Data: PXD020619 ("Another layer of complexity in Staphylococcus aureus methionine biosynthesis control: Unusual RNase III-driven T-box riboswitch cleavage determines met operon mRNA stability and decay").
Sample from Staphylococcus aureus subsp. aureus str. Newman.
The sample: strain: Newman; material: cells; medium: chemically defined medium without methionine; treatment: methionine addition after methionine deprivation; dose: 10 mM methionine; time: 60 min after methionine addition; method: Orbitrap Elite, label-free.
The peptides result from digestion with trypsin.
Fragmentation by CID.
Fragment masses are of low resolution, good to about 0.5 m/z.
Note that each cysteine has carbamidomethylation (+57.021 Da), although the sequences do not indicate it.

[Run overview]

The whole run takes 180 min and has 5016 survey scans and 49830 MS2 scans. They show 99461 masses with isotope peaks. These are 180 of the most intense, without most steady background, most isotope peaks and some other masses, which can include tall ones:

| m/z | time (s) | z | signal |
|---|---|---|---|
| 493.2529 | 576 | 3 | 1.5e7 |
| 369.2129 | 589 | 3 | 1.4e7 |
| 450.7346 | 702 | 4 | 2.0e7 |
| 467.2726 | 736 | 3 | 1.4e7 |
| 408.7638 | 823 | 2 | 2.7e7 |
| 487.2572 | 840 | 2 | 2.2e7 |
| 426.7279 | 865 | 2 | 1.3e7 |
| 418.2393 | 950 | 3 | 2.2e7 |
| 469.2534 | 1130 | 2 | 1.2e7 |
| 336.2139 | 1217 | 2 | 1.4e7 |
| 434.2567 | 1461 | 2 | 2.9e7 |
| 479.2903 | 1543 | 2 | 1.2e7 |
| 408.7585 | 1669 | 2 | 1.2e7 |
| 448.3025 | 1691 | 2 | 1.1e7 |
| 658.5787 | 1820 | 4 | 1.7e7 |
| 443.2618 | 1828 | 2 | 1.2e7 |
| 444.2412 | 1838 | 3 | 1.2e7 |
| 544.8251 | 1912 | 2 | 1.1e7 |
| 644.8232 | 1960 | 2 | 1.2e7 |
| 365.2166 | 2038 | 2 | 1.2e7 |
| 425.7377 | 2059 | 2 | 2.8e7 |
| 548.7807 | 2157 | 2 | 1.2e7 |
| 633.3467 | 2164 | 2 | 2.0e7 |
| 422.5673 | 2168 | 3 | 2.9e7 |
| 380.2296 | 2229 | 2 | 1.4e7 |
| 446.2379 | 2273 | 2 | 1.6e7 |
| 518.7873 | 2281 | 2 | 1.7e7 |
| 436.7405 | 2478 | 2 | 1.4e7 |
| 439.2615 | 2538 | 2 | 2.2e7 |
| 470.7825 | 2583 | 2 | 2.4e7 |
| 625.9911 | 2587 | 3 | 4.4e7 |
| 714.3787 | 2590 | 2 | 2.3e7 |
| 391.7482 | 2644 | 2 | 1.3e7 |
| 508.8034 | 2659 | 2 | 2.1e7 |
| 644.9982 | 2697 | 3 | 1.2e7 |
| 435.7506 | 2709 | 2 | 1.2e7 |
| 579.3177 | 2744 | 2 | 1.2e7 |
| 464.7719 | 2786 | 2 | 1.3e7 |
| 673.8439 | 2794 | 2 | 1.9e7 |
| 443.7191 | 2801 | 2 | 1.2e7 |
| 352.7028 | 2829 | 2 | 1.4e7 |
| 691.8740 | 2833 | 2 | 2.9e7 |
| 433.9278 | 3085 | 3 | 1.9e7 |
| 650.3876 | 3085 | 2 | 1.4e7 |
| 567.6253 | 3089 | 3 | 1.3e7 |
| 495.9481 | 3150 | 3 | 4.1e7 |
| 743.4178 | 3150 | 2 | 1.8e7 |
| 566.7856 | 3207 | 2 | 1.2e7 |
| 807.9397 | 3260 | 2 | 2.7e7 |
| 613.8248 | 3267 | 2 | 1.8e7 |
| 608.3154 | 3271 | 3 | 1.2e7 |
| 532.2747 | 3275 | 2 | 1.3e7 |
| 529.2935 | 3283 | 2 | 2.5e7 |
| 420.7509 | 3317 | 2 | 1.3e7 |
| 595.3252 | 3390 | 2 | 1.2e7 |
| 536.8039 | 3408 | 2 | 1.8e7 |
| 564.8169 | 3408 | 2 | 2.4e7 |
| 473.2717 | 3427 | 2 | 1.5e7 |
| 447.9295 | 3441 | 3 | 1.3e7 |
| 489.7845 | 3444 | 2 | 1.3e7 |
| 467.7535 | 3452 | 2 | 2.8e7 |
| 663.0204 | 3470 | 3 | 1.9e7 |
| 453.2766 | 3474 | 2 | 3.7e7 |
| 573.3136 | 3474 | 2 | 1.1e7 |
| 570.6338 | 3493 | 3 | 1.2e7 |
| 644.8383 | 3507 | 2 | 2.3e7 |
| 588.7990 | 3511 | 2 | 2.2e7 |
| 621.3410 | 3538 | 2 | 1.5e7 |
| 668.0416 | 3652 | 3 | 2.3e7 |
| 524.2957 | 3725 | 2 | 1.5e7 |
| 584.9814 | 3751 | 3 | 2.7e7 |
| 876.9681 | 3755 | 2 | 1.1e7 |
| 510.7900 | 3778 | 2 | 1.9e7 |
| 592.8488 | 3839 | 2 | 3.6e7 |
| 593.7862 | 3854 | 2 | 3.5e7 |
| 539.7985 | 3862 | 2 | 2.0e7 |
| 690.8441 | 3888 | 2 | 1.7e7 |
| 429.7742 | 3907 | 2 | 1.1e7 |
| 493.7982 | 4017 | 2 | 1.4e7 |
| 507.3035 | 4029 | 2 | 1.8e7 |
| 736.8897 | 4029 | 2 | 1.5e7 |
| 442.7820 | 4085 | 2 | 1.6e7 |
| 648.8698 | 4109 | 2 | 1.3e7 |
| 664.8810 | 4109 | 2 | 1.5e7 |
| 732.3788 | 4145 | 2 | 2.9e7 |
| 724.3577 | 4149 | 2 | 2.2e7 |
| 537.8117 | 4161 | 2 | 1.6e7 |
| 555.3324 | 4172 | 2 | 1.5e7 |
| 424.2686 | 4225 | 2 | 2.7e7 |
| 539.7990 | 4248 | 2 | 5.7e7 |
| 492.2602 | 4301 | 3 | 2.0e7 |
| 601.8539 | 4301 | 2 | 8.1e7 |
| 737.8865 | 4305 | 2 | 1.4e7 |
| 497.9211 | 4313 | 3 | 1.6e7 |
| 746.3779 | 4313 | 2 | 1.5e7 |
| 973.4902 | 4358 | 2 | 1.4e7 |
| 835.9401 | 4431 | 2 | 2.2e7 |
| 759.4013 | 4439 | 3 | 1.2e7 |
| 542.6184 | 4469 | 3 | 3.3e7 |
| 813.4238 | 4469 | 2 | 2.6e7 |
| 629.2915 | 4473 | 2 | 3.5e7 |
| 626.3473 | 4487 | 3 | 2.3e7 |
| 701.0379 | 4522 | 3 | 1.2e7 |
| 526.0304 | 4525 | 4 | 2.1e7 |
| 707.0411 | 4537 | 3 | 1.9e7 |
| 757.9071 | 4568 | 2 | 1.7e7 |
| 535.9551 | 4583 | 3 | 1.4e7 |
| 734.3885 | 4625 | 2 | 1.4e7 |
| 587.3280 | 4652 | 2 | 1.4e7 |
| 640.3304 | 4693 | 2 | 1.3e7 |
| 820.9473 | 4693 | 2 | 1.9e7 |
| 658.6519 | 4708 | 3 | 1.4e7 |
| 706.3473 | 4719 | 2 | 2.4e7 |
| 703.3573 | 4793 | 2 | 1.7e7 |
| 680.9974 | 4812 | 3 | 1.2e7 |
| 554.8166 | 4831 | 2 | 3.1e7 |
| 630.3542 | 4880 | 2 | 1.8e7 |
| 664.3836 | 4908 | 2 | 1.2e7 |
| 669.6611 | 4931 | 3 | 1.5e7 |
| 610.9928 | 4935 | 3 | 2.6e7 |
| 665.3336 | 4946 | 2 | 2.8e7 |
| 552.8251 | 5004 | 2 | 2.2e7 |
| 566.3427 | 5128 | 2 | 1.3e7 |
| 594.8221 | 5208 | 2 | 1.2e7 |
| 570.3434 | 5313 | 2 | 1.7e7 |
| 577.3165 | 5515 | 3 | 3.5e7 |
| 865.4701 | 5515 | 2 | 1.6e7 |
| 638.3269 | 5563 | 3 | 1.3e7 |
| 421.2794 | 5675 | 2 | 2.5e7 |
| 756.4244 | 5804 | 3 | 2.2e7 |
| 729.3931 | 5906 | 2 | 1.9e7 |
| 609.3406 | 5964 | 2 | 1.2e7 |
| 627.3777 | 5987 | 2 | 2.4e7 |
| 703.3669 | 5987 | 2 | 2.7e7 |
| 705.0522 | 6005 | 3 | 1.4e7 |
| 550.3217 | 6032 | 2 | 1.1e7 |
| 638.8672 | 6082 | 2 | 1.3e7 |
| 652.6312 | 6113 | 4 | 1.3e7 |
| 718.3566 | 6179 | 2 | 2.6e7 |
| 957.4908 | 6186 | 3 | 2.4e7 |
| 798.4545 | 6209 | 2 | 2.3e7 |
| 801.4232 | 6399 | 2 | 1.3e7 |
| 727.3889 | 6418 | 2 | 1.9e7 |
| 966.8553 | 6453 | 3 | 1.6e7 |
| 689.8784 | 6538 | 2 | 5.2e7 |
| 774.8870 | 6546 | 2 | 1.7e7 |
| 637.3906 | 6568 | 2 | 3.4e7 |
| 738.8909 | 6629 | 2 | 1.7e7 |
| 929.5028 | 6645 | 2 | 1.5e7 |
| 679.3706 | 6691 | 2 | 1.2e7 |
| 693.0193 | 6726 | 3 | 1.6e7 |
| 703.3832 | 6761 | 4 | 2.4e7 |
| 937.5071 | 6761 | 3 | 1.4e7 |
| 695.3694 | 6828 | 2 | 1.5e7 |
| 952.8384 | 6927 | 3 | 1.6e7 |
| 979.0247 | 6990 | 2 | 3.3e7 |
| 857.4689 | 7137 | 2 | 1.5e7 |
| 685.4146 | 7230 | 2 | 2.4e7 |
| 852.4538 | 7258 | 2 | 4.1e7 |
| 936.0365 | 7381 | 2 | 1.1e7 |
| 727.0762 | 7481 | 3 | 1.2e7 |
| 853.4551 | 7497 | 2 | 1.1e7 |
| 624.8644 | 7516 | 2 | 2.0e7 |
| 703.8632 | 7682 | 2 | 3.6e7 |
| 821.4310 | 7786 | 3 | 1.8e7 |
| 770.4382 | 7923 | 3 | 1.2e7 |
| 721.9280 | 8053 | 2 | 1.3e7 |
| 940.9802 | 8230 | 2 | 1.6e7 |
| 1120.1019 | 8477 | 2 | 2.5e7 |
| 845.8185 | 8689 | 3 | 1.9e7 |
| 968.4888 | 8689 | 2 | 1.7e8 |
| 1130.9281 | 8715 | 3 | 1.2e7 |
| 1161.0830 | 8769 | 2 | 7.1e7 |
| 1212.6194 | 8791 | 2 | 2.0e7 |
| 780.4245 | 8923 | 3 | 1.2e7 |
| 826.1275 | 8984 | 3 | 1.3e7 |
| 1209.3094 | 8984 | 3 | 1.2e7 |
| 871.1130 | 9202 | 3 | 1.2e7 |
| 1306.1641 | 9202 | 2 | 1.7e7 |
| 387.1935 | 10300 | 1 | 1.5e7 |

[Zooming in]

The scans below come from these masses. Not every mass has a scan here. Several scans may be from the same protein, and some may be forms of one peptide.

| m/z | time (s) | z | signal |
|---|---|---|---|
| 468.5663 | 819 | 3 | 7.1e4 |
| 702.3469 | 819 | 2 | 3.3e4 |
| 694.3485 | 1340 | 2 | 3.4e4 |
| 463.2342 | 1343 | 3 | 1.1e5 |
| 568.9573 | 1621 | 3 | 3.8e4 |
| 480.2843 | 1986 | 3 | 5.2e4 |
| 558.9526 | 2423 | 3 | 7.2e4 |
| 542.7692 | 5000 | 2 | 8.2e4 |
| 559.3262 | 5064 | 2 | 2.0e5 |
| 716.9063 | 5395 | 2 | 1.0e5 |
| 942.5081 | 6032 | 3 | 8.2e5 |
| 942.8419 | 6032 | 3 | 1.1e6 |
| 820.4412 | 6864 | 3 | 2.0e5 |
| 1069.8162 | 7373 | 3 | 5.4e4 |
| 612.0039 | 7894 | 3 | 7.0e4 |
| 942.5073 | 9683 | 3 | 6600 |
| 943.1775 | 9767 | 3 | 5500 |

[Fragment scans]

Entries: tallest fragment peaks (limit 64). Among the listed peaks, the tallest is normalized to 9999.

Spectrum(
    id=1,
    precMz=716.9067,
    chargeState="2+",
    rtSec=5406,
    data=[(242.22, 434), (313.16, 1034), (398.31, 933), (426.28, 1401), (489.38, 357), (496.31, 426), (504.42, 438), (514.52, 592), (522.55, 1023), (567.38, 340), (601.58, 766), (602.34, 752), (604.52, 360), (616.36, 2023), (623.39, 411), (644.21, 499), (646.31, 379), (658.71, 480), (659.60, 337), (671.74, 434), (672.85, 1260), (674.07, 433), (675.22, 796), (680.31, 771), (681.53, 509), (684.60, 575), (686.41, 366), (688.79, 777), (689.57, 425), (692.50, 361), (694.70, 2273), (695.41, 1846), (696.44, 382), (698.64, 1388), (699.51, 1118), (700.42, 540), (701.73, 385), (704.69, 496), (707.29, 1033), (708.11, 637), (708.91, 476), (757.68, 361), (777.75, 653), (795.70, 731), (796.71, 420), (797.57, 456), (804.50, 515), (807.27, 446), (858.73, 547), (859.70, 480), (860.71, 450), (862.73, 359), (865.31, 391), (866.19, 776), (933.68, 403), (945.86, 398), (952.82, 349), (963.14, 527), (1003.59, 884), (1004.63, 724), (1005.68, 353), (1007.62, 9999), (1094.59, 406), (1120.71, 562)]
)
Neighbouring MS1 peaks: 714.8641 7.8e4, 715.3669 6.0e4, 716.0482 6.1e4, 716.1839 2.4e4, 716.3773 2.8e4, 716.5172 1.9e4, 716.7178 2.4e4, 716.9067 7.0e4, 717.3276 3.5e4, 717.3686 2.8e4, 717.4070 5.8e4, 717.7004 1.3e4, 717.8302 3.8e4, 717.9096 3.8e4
Sequence: ALGAIPISTIGYEK (prob. 90%)
Protein: Metallo-beta-lactamase superfamily protein (NWMN_0028, A0A0H3K9V0)
What each peak is:
* 242.22 = b3
* 313.16 = b4
* 398.31 = a5
* 426.28 = b5
* 496.31 = y4
* 695.41 = a8
* 1007.62 = y9
* 1120.71 = y10

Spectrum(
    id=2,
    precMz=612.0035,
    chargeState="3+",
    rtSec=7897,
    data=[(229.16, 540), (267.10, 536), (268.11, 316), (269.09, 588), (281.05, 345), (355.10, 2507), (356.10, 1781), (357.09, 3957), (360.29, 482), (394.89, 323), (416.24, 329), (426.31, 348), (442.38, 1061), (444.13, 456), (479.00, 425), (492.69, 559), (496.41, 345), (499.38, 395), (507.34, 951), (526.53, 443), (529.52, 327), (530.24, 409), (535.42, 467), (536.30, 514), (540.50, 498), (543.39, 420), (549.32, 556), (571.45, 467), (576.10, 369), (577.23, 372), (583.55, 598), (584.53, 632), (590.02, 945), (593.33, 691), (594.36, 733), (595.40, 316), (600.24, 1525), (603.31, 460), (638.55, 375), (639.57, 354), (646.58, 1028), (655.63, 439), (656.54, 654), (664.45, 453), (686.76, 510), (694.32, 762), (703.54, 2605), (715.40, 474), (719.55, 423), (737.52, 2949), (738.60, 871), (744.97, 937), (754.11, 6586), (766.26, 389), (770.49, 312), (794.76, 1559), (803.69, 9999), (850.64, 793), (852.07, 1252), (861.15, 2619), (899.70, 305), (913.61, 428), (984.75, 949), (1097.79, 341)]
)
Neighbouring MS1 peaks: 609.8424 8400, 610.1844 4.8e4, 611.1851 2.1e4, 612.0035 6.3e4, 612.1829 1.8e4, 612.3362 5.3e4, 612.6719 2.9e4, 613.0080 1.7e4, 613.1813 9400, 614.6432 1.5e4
Sequence: LDVTNIKEALETFGGVK (prob. 99%)
Protein: UDP-N-acetylmuramate--L-alanine ligase (murC, A6QHS3)
What each peak is:
* 360.29 = y4
* 507.34 = y5
* 543.39 = b5
* 590.02 = y11++
* 646.58 = y12++
* 656.54 = b6
* 703.54 = y13++
* 719.55 = y7-H2O
* 737.52 = y7
* 738.60 = y7 iso1
* 744.97 = y14-H2O++
* 754.11 = y14++
* 794.76 = y15-H2O++
* 803.69 = y15++
* 850.64 = y8
* 852.07 = y16-H2O++
* 861.15 = y16++
* 913.61 = b8
* 984.75 = b9
* 1097.79 = b10

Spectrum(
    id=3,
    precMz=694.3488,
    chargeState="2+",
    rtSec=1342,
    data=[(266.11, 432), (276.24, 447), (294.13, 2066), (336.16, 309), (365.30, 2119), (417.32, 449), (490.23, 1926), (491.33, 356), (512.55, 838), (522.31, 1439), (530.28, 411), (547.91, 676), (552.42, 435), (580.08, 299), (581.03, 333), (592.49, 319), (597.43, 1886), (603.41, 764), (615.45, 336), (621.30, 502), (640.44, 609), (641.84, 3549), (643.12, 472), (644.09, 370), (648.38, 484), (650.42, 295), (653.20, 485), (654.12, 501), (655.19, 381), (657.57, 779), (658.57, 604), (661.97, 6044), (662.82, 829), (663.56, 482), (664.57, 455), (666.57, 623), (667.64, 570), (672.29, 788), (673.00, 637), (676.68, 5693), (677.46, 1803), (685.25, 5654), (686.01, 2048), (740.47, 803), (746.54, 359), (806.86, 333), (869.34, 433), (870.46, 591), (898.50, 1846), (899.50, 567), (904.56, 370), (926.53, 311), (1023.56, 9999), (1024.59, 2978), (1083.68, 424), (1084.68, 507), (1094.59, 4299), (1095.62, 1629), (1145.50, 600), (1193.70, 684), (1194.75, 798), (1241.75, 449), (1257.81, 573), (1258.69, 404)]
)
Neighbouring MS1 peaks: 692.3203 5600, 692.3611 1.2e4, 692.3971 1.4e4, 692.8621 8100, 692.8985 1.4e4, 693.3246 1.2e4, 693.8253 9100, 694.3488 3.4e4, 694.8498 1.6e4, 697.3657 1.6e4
Sequence: GHVAPGEHLPSMR (prob. 99%)
Protein: GntR family regulatory protein (NWMN_1870, A0A0H3KHM2)
What each peak is:
* 276.24 = b3-H2O
* 294.13 = b3
* 365.30 = b4
* 490.23 = y4
* 512.55 = y9++
* 547.91 = y10++
* 597.43 = y11++
* 603.41 = y5
* 648.38 = b7
* 685.25 = precursor-H2O++
* 740.47 = y6
* 870.46 = a9
* 898.50 = b9
* 899.50 = b9 iso1
* 926.53 = y8
* 1023.56 = y9
* 1024.59 = y9 iso1
* 1094.59 = y10
* 1095.62 = y10 iso1
* 1193.70 = y11

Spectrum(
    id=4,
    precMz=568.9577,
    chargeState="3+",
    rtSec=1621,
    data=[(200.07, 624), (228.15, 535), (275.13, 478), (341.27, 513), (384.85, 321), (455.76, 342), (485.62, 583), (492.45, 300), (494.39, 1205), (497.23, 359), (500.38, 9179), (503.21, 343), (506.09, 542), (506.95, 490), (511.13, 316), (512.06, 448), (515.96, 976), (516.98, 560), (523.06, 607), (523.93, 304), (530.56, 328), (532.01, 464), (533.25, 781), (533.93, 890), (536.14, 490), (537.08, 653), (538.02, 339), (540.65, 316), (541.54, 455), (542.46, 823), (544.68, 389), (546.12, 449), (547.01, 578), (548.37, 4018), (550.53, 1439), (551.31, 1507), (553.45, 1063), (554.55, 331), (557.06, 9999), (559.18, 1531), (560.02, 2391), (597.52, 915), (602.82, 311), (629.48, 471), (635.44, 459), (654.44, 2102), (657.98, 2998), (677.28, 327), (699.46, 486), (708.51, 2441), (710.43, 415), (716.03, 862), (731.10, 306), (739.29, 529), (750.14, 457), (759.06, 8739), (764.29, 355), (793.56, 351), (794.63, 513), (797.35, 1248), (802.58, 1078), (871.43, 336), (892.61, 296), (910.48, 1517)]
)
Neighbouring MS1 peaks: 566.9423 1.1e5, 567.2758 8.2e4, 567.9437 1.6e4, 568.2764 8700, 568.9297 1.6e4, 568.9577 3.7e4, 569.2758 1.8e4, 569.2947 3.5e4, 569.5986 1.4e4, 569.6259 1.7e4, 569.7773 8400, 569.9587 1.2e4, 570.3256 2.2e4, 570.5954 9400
Sequence: TSTTGLLSHVM(+15.99)NGDKK (prob. 50%)
Protein: UDP-N-acetylmuramate--L-alanine ligase (murC, A6QHS3), if the peptide is right
What each peak is:
* 275.13 = y2
* 500.38 = y14-H2O+++
* 629.48 = y11++
* 657.98 = y12++
* 708.51 = y13++ or y6
* 716.03 = b14++
* 759.06 = y14++
* 802.58 = y15++

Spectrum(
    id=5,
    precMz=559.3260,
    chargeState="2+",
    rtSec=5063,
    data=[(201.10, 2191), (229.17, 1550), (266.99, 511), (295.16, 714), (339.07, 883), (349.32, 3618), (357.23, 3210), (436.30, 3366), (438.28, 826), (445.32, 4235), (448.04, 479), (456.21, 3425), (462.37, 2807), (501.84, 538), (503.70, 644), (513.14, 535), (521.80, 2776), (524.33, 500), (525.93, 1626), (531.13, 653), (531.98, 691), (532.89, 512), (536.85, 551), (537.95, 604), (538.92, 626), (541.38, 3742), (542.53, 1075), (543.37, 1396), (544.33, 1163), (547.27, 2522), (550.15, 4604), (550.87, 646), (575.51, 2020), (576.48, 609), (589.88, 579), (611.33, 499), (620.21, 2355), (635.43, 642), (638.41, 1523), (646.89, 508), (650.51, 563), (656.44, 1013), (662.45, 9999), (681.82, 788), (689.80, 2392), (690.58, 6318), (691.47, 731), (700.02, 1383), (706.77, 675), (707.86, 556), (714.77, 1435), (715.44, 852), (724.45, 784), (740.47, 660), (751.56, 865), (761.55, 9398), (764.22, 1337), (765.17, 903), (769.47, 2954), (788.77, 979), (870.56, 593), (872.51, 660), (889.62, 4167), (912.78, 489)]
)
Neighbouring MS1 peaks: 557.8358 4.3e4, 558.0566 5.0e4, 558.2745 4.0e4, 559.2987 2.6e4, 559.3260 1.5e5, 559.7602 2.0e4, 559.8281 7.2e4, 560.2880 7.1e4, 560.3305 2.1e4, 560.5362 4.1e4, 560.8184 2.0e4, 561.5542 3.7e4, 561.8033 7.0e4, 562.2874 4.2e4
Sequence: DLQVSLITTK (prob. 99%)
Protein: GntR family regulatory protein (NWMN_1870, A0A0H3KHM2)
What each peak is:
* 201.10 = a2
* 229.17 = b2
* 349.32 = y3
* 357.23 = b3
* 438.28 = b4-H2O
* 445.32 = y8++ or y4-NH3
* 456.21 = b4
* 462.37 = y4
* 501.84 = y9++
* 543.37 = b5
* 550.15 = precursor-H2O++
* 575.51 = y5
* 576.48 = y5 iso1
* 638.41 = b6-H2O
* 656.44 = b6
* 662.45 = y6
* 751.56 = b7-H2O
* 761.55 = y7
* 769.47 = b7
* 870.56 = b8
* 872.51 = y8-NH3
* 889.62 = y8

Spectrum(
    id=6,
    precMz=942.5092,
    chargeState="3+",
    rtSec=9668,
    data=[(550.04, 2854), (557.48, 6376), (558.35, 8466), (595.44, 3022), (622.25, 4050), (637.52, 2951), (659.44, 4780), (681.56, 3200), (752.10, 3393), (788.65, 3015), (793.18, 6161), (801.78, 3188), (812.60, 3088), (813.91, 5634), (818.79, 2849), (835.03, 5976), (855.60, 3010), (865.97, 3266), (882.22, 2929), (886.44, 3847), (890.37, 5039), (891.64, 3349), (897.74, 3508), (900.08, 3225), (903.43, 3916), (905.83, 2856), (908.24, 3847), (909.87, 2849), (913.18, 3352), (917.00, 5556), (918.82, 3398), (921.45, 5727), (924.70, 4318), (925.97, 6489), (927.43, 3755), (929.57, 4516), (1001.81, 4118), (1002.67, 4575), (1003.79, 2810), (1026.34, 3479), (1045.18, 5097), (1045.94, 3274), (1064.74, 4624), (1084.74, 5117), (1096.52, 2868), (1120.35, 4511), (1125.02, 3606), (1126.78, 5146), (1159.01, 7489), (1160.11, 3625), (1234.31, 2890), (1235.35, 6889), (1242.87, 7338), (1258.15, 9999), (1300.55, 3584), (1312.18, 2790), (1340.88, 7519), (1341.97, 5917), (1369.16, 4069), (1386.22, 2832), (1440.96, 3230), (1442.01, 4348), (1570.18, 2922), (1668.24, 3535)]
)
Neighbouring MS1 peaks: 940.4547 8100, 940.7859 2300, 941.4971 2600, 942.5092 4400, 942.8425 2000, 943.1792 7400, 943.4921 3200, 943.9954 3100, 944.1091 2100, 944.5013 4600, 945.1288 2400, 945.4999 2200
Sequence: M(+15.99)GGNT(-18.01)VTVQNLEVVQVDTENKVILVK (prob. 20%); or M(+15.99)GGNTVT(-18.01)VQNLEVVQVDTENKVILVK (prob. 15%)
Localization is not certain.
Protein: Large ribosomal subunit protein uL3 (rplC, A6QJ92), if the peptide is right
What each peak is for the leading candidate:
* 659.44 = b7
* 813.91 = y7
* 1159.01 = y10
* 1160.11 = y10 iso1
* 1234.31 = b23++
* 1242.87 = b12
* 1258.15 = y11
* 1386.22 = y12
* 1440.96 = b14
* 1668.24 = b16

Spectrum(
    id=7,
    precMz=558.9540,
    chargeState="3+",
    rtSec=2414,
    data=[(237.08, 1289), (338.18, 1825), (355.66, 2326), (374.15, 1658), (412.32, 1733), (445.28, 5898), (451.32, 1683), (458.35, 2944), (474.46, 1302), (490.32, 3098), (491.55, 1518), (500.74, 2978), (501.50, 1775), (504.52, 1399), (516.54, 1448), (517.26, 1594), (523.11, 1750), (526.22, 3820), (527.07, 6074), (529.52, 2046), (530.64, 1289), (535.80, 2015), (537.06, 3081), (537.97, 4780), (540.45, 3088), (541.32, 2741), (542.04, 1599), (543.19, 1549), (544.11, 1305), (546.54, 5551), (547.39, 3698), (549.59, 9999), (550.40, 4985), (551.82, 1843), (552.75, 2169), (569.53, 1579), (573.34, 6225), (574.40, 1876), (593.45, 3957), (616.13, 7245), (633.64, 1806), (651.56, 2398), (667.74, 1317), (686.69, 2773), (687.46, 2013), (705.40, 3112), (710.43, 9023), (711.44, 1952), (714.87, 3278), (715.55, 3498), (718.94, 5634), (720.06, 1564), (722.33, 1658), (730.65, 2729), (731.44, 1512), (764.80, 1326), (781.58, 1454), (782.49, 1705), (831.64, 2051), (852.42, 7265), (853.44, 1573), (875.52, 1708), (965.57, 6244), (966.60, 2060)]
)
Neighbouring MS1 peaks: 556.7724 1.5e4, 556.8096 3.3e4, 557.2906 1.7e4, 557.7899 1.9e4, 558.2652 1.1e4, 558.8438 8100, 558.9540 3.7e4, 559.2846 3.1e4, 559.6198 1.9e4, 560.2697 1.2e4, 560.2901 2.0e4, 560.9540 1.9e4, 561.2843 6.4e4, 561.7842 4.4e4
Sequence: FRADSQFLHQAAQR (prob. 99%)
Protein: NADH-dependent dehydrogenase (NWMN_0155, A0A0H3K6D9)
What each peak is:
* 374.15 = y3
* 412.32 = y7++
* 445.28 = y4
* 474.46 = b8-H2O++
* 490.32 = b4
* 551.82 = b9++
* 573.34 = y5
* 574.40 = y5 iso1
* 593.45 = y10++
* 616.13 = b10++
* 651.56 = b11++
* 705.40 = b6
* 710.43 = y6
* 711.44 = y6 iso1
* 852.42 = b7
* 853.44 = b7 iso1
* 965.57 = b8
* 966.60 = b8 iso1

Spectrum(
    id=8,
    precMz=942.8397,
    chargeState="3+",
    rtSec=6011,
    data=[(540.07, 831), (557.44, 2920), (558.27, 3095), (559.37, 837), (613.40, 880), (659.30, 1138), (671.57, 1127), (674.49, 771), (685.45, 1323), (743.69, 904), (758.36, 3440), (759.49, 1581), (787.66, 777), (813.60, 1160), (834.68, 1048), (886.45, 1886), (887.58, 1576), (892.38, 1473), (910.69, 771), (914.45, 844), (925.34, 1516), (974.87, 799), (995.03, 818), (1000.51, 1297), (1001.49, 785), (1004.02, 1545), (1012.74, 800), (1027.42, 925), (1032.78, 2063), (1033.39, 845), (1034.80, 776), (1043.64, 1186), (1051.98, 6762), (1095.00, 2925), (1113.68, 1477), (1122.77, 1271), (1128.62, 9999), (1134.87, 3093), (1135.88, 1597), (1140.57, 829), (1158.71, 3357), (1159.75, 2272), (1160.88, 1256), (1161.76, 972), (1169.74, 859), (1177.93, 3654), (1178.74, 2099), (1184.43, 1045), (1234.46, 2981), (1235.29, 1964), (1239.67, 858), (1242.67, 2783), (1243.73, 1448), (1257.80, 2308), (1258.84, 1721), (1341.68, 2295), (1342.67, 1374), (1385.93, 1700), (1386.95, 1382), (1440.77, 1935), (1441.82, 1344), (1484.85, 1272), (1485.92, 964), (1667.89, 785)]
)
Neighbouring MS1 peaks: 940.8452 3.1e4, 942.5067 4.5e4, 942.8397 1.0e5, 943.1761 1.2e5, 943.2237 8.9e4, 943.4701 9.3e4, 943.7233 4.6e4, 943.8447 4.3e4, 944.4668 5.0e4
Sequence: M(+15.99)GGN(-17.03)TVTVQNLEVVQVDTENKVILVK (prob. 50%); or M(+15.99)GGNTVTVQN(-17.03)LEVVQVDTENKVILVK (prob. 10%); or M(+15.99)GGNTVTVQ(-17.03)NLEVVQVDTENKVILVK (prob. 5%)
Localization is not certain.
Protein: Large ribosomal subunit protein uL3 (rplC, A6QJ92), if the peptide is right
What each peak is for the leading candidate:
* 813.60 = y7
* 1034.80 = y18++
* 1043.64 = y9
* 1128.62 = b21++
* 1134.87 = y20++
* 1158.71 = y10
* 1159.75 = y10 iso1
* 1177.93 = b22++
* 1184.43 = y21++
* 1257.80 = y11
* 1258.84 = y11 iso1
* 1385.93 = y12
* 1386.95 = y12 iso1
* 1484.85 = y13
* 1485.92 = y13 iso1

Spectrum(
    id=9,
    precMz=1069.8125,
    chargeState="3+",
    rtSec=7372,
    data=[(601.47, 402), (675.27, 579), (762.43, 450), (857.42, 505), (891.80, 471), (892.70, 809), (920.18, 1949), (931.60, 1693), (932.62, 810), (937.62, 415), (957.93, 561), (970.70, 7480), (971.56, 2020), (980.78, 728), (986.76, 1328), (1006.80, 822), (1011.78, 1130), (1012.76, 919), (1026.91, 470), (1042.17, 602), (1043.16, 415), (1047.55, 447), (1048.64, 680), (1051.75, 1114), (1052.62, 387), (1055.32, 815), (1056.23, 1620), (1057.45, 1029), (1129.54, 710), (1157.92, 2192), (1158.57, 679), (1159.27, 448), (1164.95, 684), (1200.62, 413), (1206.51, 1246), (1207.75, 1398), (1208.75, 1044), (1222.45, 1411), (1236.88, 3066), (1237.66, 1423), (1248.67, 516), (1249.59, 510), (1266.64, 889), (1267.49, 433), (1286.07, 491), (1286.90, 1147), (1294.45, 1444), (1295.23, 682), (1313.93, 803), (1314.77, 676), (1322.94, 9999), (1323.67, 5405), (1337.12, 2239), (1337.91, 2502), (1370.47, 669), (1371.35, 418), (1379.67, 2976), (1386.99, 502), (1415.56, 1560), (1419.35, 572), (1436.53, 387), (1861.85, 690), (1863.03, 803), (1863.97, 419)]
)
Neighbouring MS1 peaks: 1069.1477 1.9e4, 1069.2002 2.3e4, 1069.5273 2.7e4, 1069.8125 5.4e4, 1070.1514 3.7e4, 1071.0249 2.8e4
Sequence: TSFLIGDGTGM(+15.99)GLPESDYFAFEACEYRR via the M+2 peak (prob. 90%)
Protein: UDP-N-acetylmuramate--L-alanine ligase (murC, A6QHS3)
What each peak is:
* 920.18 = y24+++ or b18-H2O++
* 970.70 = y15++
* 1006.80 = y26+++
* 1026.91 = y16++
* 1055.32 = y17++
* 1157.92 = y19++
* 1236.88 = y21++
* 1248.67 = b13-H2O
* 1249.59 = b13-H2O iso1
* 1266.64 = b13
* 1267.49 = b13 iso1
* 1294.45 = y22++
* 1322.94 = y23++

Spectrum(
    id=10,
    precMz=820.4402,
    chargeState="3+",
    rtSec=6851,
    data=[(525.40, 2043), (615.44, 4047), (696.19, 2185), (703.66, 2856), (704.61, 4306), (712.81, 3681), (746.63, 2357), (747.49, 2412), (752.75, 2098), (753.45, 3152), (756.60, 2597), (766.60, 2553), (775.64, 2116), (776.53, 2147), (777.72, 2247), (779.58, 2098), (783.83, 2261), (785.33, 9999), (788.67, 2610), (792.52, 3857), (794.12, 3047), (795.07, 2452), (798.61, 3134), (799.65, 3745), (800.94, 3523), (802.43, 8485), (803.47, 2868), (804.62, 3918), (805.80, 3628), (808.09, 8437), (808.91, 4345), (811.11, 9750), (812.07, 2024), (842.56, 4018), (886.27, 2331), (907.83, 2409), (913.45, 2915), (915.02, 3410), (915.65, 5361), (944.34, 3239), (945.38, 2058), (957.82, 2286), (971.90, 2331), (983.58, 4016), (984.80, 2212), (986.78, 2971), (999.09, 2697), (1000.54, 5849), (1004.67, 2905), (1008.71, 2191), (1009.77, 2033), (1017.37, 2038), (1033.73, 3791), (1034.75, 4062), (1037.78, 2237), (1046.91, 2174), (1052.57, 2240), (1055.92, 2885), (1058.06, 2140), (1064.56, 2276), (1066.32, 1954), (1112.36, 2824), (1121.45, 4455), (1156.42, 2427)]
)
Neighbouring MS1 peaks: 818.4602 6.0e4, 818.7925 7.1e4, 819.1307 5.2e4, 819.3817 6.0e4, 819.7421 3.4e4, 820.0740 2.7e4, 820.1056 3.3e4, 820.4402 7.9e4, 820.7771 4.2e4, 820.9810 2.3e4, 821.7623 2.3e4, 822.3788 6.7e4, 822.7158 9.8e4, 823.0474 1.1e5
Sequence: unidentified

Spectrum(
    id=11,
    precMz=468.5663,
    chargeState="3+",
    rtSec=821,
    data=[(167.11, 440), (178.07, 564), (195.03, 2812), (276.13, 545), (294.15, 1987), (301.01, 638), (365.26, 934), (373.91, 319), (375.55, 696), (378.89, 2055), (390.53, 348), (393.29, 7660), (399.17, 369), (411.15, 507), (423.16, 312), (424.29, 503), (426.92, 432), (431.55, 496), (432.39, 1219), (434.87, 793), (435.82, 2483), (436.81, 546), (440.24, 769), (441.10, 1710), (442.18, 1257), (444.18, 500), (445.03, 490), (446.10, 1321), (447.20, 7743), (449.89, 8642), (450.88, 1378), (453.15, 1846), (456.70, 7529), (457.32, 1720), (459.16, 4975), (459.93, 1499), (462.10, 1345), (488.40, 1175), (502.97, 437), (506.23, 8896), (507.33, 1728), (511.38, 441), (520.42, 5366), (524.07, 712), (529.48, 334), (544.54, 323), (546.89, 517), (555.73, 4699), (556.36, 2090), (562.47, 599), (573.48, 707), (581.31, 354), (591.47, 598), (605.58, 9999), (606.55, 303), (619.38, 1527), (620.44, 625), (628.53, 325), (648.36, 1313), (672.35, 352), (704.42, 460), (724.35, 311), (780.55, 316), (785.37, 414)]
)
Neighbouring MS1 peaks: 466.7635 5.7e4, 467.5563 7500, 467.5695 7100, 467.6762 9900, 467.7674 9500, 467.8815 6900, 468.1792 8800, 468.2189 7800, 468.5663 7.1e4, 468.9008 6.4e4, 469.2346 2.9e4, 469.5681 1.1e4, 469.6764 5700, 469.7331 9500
Compared with scan 3, the neutral mass is about 15.99 Da heavier. The peaks in common include scan 3's b3, b4 and b7. Moved by the same mass, divided by the ion's charge: that scan's y4 to 506.23, y5 to 619.38, y9++ to 520.42, y10++ to 555.73, y11++ to 605.58.
Sequence: GHVAPGEHLPSM(+15.99)R (prob. 99%)
Protein: GntR family regulatory protein (NWMN_1870, A0A0H3KHM2)
What each peak is:
* 167.11 = a2
* 195.03 = b2
* 276.13 = b3-H2O
* 294.15 = b3
* 365.26 = b4
* 378.89 = y6++
* 393.29 = b8++
* 449.89 = b9++ or y12+++
* 462.10 = b5
* 506.23 = y4
* 507.33 = y4 iso1
* 520.42 = y9++
* 555.73 = y10++
* 605.58 = y11++
* 619.38 = y5
* 620.44 = y5 iso1
* 648.36 = b7
* 785.37 = b8

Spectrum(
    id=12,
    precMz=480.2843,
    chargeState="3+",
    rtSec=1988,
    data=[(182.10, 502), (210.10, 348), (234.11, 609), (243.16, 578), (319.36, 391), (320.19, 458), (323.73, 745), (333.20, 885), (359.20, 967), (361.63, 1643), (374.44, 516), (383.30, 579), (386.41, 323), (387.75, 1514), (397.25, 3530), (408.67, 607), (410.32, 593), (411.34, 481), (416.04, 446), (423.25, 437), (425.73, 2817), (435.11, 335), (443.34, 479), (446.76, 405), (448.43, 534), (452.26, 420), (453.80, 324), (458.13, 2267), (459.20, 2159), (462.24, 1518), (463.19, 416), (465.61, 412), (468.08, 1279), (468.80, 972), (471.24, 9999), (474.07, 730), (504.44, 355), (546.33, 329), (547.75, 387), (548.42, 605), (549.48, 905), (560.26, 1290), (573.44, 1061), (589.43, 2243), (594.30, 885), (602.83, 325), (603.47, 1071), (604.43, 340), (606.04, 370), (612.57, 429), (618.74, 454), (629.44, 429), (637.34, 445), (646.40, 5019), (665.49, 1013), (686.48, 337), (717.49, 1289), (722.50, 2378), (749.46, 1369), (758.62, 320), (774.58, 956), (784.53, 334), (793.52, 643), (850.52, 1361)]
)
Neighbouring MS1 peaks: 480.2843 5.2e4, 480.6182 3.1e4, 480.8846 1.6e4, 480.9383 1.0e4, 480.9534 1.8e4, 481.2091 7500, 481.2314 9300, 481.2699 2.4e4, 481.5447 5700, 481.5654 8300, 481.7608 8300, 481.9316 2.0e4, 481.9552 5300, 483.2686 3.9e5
Sequence: no confident match

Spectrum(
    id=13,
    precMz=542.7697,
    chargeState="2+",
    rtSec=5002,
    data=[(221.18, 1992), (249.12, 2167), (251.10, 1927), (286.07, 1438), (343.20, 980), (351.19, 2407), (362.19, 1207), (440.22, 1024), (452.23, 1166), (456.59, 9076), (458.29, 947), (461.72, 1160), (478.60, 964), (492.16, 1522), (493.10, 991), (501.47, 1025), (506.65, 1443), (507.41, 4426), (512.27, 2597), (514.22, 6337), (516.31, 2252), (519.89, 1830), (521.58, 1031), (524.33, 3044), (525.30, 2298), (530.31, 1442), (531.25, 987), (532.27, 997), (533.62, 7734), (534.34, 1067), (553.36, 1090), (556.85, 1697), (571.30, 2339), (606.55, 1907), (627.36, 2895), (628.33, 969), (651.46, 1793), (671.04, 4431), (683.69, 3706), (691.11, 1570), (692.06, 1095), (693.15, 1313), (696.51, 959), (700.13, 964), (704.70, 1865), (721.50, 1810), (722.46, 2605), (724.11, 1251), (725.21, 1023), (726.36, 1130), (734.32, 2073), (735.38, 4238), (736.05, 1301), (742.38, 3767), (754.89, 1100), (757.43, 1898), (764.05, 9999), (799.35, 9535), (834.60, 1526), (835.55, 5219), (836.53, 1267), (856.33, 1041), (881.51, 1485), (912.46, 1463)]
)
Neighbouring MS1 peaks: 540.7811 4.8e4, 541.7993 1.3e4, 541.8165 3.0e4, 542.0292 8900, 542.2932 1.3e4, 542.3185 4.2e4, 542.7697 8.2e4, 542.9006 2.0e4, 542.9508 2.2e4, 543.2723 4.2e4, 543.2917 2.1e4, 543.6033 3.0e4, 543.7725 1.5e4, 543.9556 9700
Sequence: GDLGDIYFGK (prob. 99%)
Protein: NADH-dependent dehydrogenase (NWMN_0155, A0A0H3K6D9)
What each peak is:
* 286.07 = b3
* 343.20 = b4
* 351.19 = y3
* 440.22 = b5-H2O
* 456.59 = y8++
* 514.22 = y4
* 533.62 = precursor-H2O++
* 571.30 = b6
* 627.36 = y5
* 628.33 = y5 iso1
* 734.32 = b7
* 742.38 = y6
* 799.35 = y7
* 912.46 = y8

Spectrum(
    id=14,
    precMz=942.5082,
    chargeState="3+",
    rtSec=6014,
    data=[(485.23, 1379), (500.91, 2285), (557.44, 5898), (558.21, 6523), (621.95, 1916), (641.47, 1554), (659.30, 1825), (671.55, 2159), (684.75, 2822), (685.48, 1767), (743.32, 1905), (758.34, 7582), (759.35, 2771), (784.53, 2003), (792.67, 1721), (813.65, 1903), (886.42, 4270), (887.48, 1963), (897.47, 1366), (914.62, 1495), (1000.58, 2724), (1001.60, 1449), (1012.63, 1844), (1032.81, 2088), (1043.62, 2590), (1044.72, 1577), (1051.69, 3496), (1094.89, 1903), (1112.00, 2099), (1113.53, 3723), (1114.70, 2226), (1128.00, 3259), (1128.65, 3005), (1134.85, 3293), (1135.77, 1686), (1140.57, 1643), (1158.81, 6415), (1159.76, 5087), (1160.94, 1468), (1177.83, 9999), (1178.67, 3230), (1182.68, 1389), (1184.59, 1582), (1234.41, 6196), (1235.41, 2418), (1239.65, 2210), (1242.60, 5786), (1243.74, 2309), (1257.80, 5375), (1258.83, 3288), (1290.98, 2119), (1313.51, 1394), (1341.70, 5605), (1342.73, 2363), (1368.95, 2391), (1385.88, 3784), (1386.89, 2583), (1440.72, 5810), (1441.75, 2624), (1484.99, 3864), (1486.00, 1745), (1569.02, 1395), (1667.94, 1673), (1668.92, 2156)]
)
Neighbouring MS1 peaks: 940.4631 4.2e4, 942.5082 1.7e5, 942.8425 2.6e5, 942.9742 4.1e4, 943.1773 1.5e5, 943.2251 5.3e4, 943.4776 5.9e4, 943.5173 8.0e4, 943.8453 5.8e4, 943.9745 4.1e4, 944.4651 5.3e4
Sequence: M(+15.99)GGNT(-18.01)VTVQNLEVVQVDTENKVILVK (prob. 70%); or M(+15.99)GGNTVT(-18.01)VQNLEVVQVDTENKVILVK (prob. 10%)
Localization is not certain.
Protein: Large ribosomal subunit protein uL3 (rplC, A6QJ92), if the peptide is right
What each peak is for the leading candidate:
* 500.91 = b10++
* 557.44 = b11++
* 558.21 = b6
* 621.95 = b12++
* 659.30 = b7
* 671.55 = b13++
* 743.32 = y13++
* 758.34 = b8
* 759.35 = b8 iso1
* 792.67 = y14++
* 813.65 = y7
* 886.42 = b9
* 887.48 = b9 iso1
* 1000.58 = b10
* 1001.60 = b10 iso1
* 1043.62 = y9
* 1044.72 = y9 iso1
* 1113.53 = b11
* 1114.70 = b11 iso1
* 1128.00 = b21++
* 1134.85 = y20++
* 1158.81 = y10
* 1159.76 = y10 iso1
* 1177.83 = b22++
* 1184.59 = y21++
* 1234.41 = b23++
* 1242.60 = b12
* 1243.74 = b12 iso1
* 1257.80 = y11
* 1258.83 = y11 iso1
* 1290.98 = b24++
* 1341.70 = b13
* 1342.73 = b13 iso1
* 1385.88 = y12
* 1386.89 = y12 iso1
* 1440.72 = b14
* 1441.75 = b14 iso1
* 1484.99 = y13
* 1486.00 = y13 iso1
* 1667.94 = b16
* 1668.92 = b16 iso1

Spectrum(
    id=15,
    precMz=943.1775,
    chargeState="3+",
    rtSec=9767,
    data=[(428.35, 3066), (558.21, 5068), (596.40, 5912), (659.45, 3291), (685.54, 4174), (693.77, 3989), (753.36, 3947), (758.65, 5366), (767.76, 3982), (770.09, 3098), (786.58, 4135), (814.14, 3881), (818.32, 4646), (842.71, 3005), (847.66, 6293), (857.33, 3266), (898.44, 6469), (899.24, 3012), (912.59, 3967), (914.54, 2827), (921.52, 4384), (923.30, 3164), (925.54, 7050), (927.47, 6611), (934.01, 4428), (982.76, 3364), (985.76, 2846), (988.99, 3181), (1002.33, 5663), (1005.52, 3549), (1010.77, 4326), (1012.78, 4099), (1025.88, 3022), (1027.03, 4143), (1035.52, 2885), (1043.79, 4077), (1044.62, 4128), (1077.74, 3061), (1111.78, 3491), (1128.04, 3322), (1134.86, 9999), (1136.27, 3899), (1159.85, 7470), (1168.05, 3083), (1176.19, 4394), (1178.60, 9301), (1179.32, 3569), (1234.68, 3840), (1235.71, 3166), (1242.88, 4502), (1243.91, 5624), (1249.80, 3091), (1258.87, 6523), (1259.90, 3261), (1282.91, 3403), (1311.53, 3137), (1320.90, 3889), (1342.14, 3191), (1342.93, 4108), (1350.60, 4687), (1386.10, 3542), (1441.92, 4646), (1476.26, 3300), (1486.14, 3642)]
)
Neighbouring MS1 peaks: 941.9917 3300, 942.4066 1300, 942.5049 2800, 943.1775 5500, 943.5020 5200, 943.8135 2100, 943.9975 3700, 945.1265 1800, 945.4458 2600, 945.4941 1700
Sequence: MGGNTVTVQNLEVVQVDTENKVILVK (prob. 90%)
Protein: Large ribosomal subunit protein uL3 (rplC, A6QJ92)
What each peak is:
* 857.33 = y15++
* 1002.33 = b10
* 1043.79 = y9
* 1134.86 = y20++
* 1178.60 = b22++
* 1234.68 = y22++

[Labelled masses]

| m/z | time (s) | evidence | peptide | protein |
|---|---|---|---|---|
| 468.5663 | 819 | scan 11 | GHVAPGEHLPSM(+15.99)R | GntR family regulatory protein (A0A0H3KHM2) |
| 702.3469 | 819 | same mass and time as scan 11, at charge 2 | GHVAPGEHLPSM(+15.99)R | GntR family regulatory protein (A0A0H3KHM2) |
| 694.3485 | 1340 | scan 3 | GHVAPGEHLPSMR | GntR family regulatory protein (A0A0H3KHM2) |
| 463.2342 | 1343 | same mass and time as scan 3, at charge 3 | GHVAPGEHLPSMR | GntR family regulatory protein (A0A0H3KHM2) |
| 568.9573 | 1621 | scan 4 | TSTTGLLSHVM(+15.99)NGDKK (only a guess) | murC, if the peptide is right |
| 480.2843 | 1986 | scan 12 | unknown | - |
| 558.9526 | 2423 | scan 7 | FRADSQFLHQAAQR | NADH-dependent dehydrogenase (A0A0H3K6D9) |
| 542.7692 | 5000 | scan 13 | GDLGDIYFGK | NADH-dependent dehydrogenase (A0A0H3K6D9) |
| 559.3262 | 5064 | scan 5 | DLQVSLITTK | GntR family regulatory protein (A0A0H3KHM2) |
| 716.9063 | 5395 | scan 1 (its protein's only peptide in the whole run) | ALGAIPISTIGYEK | Metallo-beta-lactamase superfamily protein (A0A0H3K9V0) (rests on one peptide) |
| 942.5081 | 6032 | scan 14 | M(+15.99)GGNT(-18.01)VTVQNLEVVQVDTENKVILVK (uncertain) | rplC, if the peptide is right |
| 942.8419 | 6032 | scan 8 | M(+15.99)GGN(-17.03)TVTVQNLEVVQVDTENKVILVK (uncertain) | rplC, if the peptide is right |
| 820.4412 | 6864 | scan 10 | unknown | - |
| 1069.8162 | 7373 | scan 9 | TSFLIGDGTGM(+15.99)GLPESDYFAFEACEYRR via the M+2 peak | murC |
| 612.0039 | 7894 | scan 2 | LDVTNIKEALETFGGVK | murC |
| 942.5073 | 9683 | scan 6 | M(+15.99)GGNT(-18.01)VTVQNLEVVQVDTENKVILVK (only a guess) | rplC, if the peptide is right |
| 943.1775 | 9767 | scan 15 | MGGNTVTVQNLEVVQVDTENKVILVK | rplC |

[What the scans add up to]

- Scans 2 and 9: 2 peptides of UDP-N-acetylmuramate--L-alanine ligase (murC, A6QHS3). These scans cover residues 129-156 and 280-296 of its 437 residues. Scan 4 may belong here too.
- Scans 3, 5 and 11: 2 peptides of GntR family regulatory protein (NWMN_1870, A0A0H3KHM2). These scans cover residues 53-65 and 70-79 of its 151 residues.
- Scans 7 and 13: 2 peptides of NADH-dependent dehydrogenase (NWMN_0155, A0A0H3K6D9). These scans cover residues 130-153 of its 359 residues.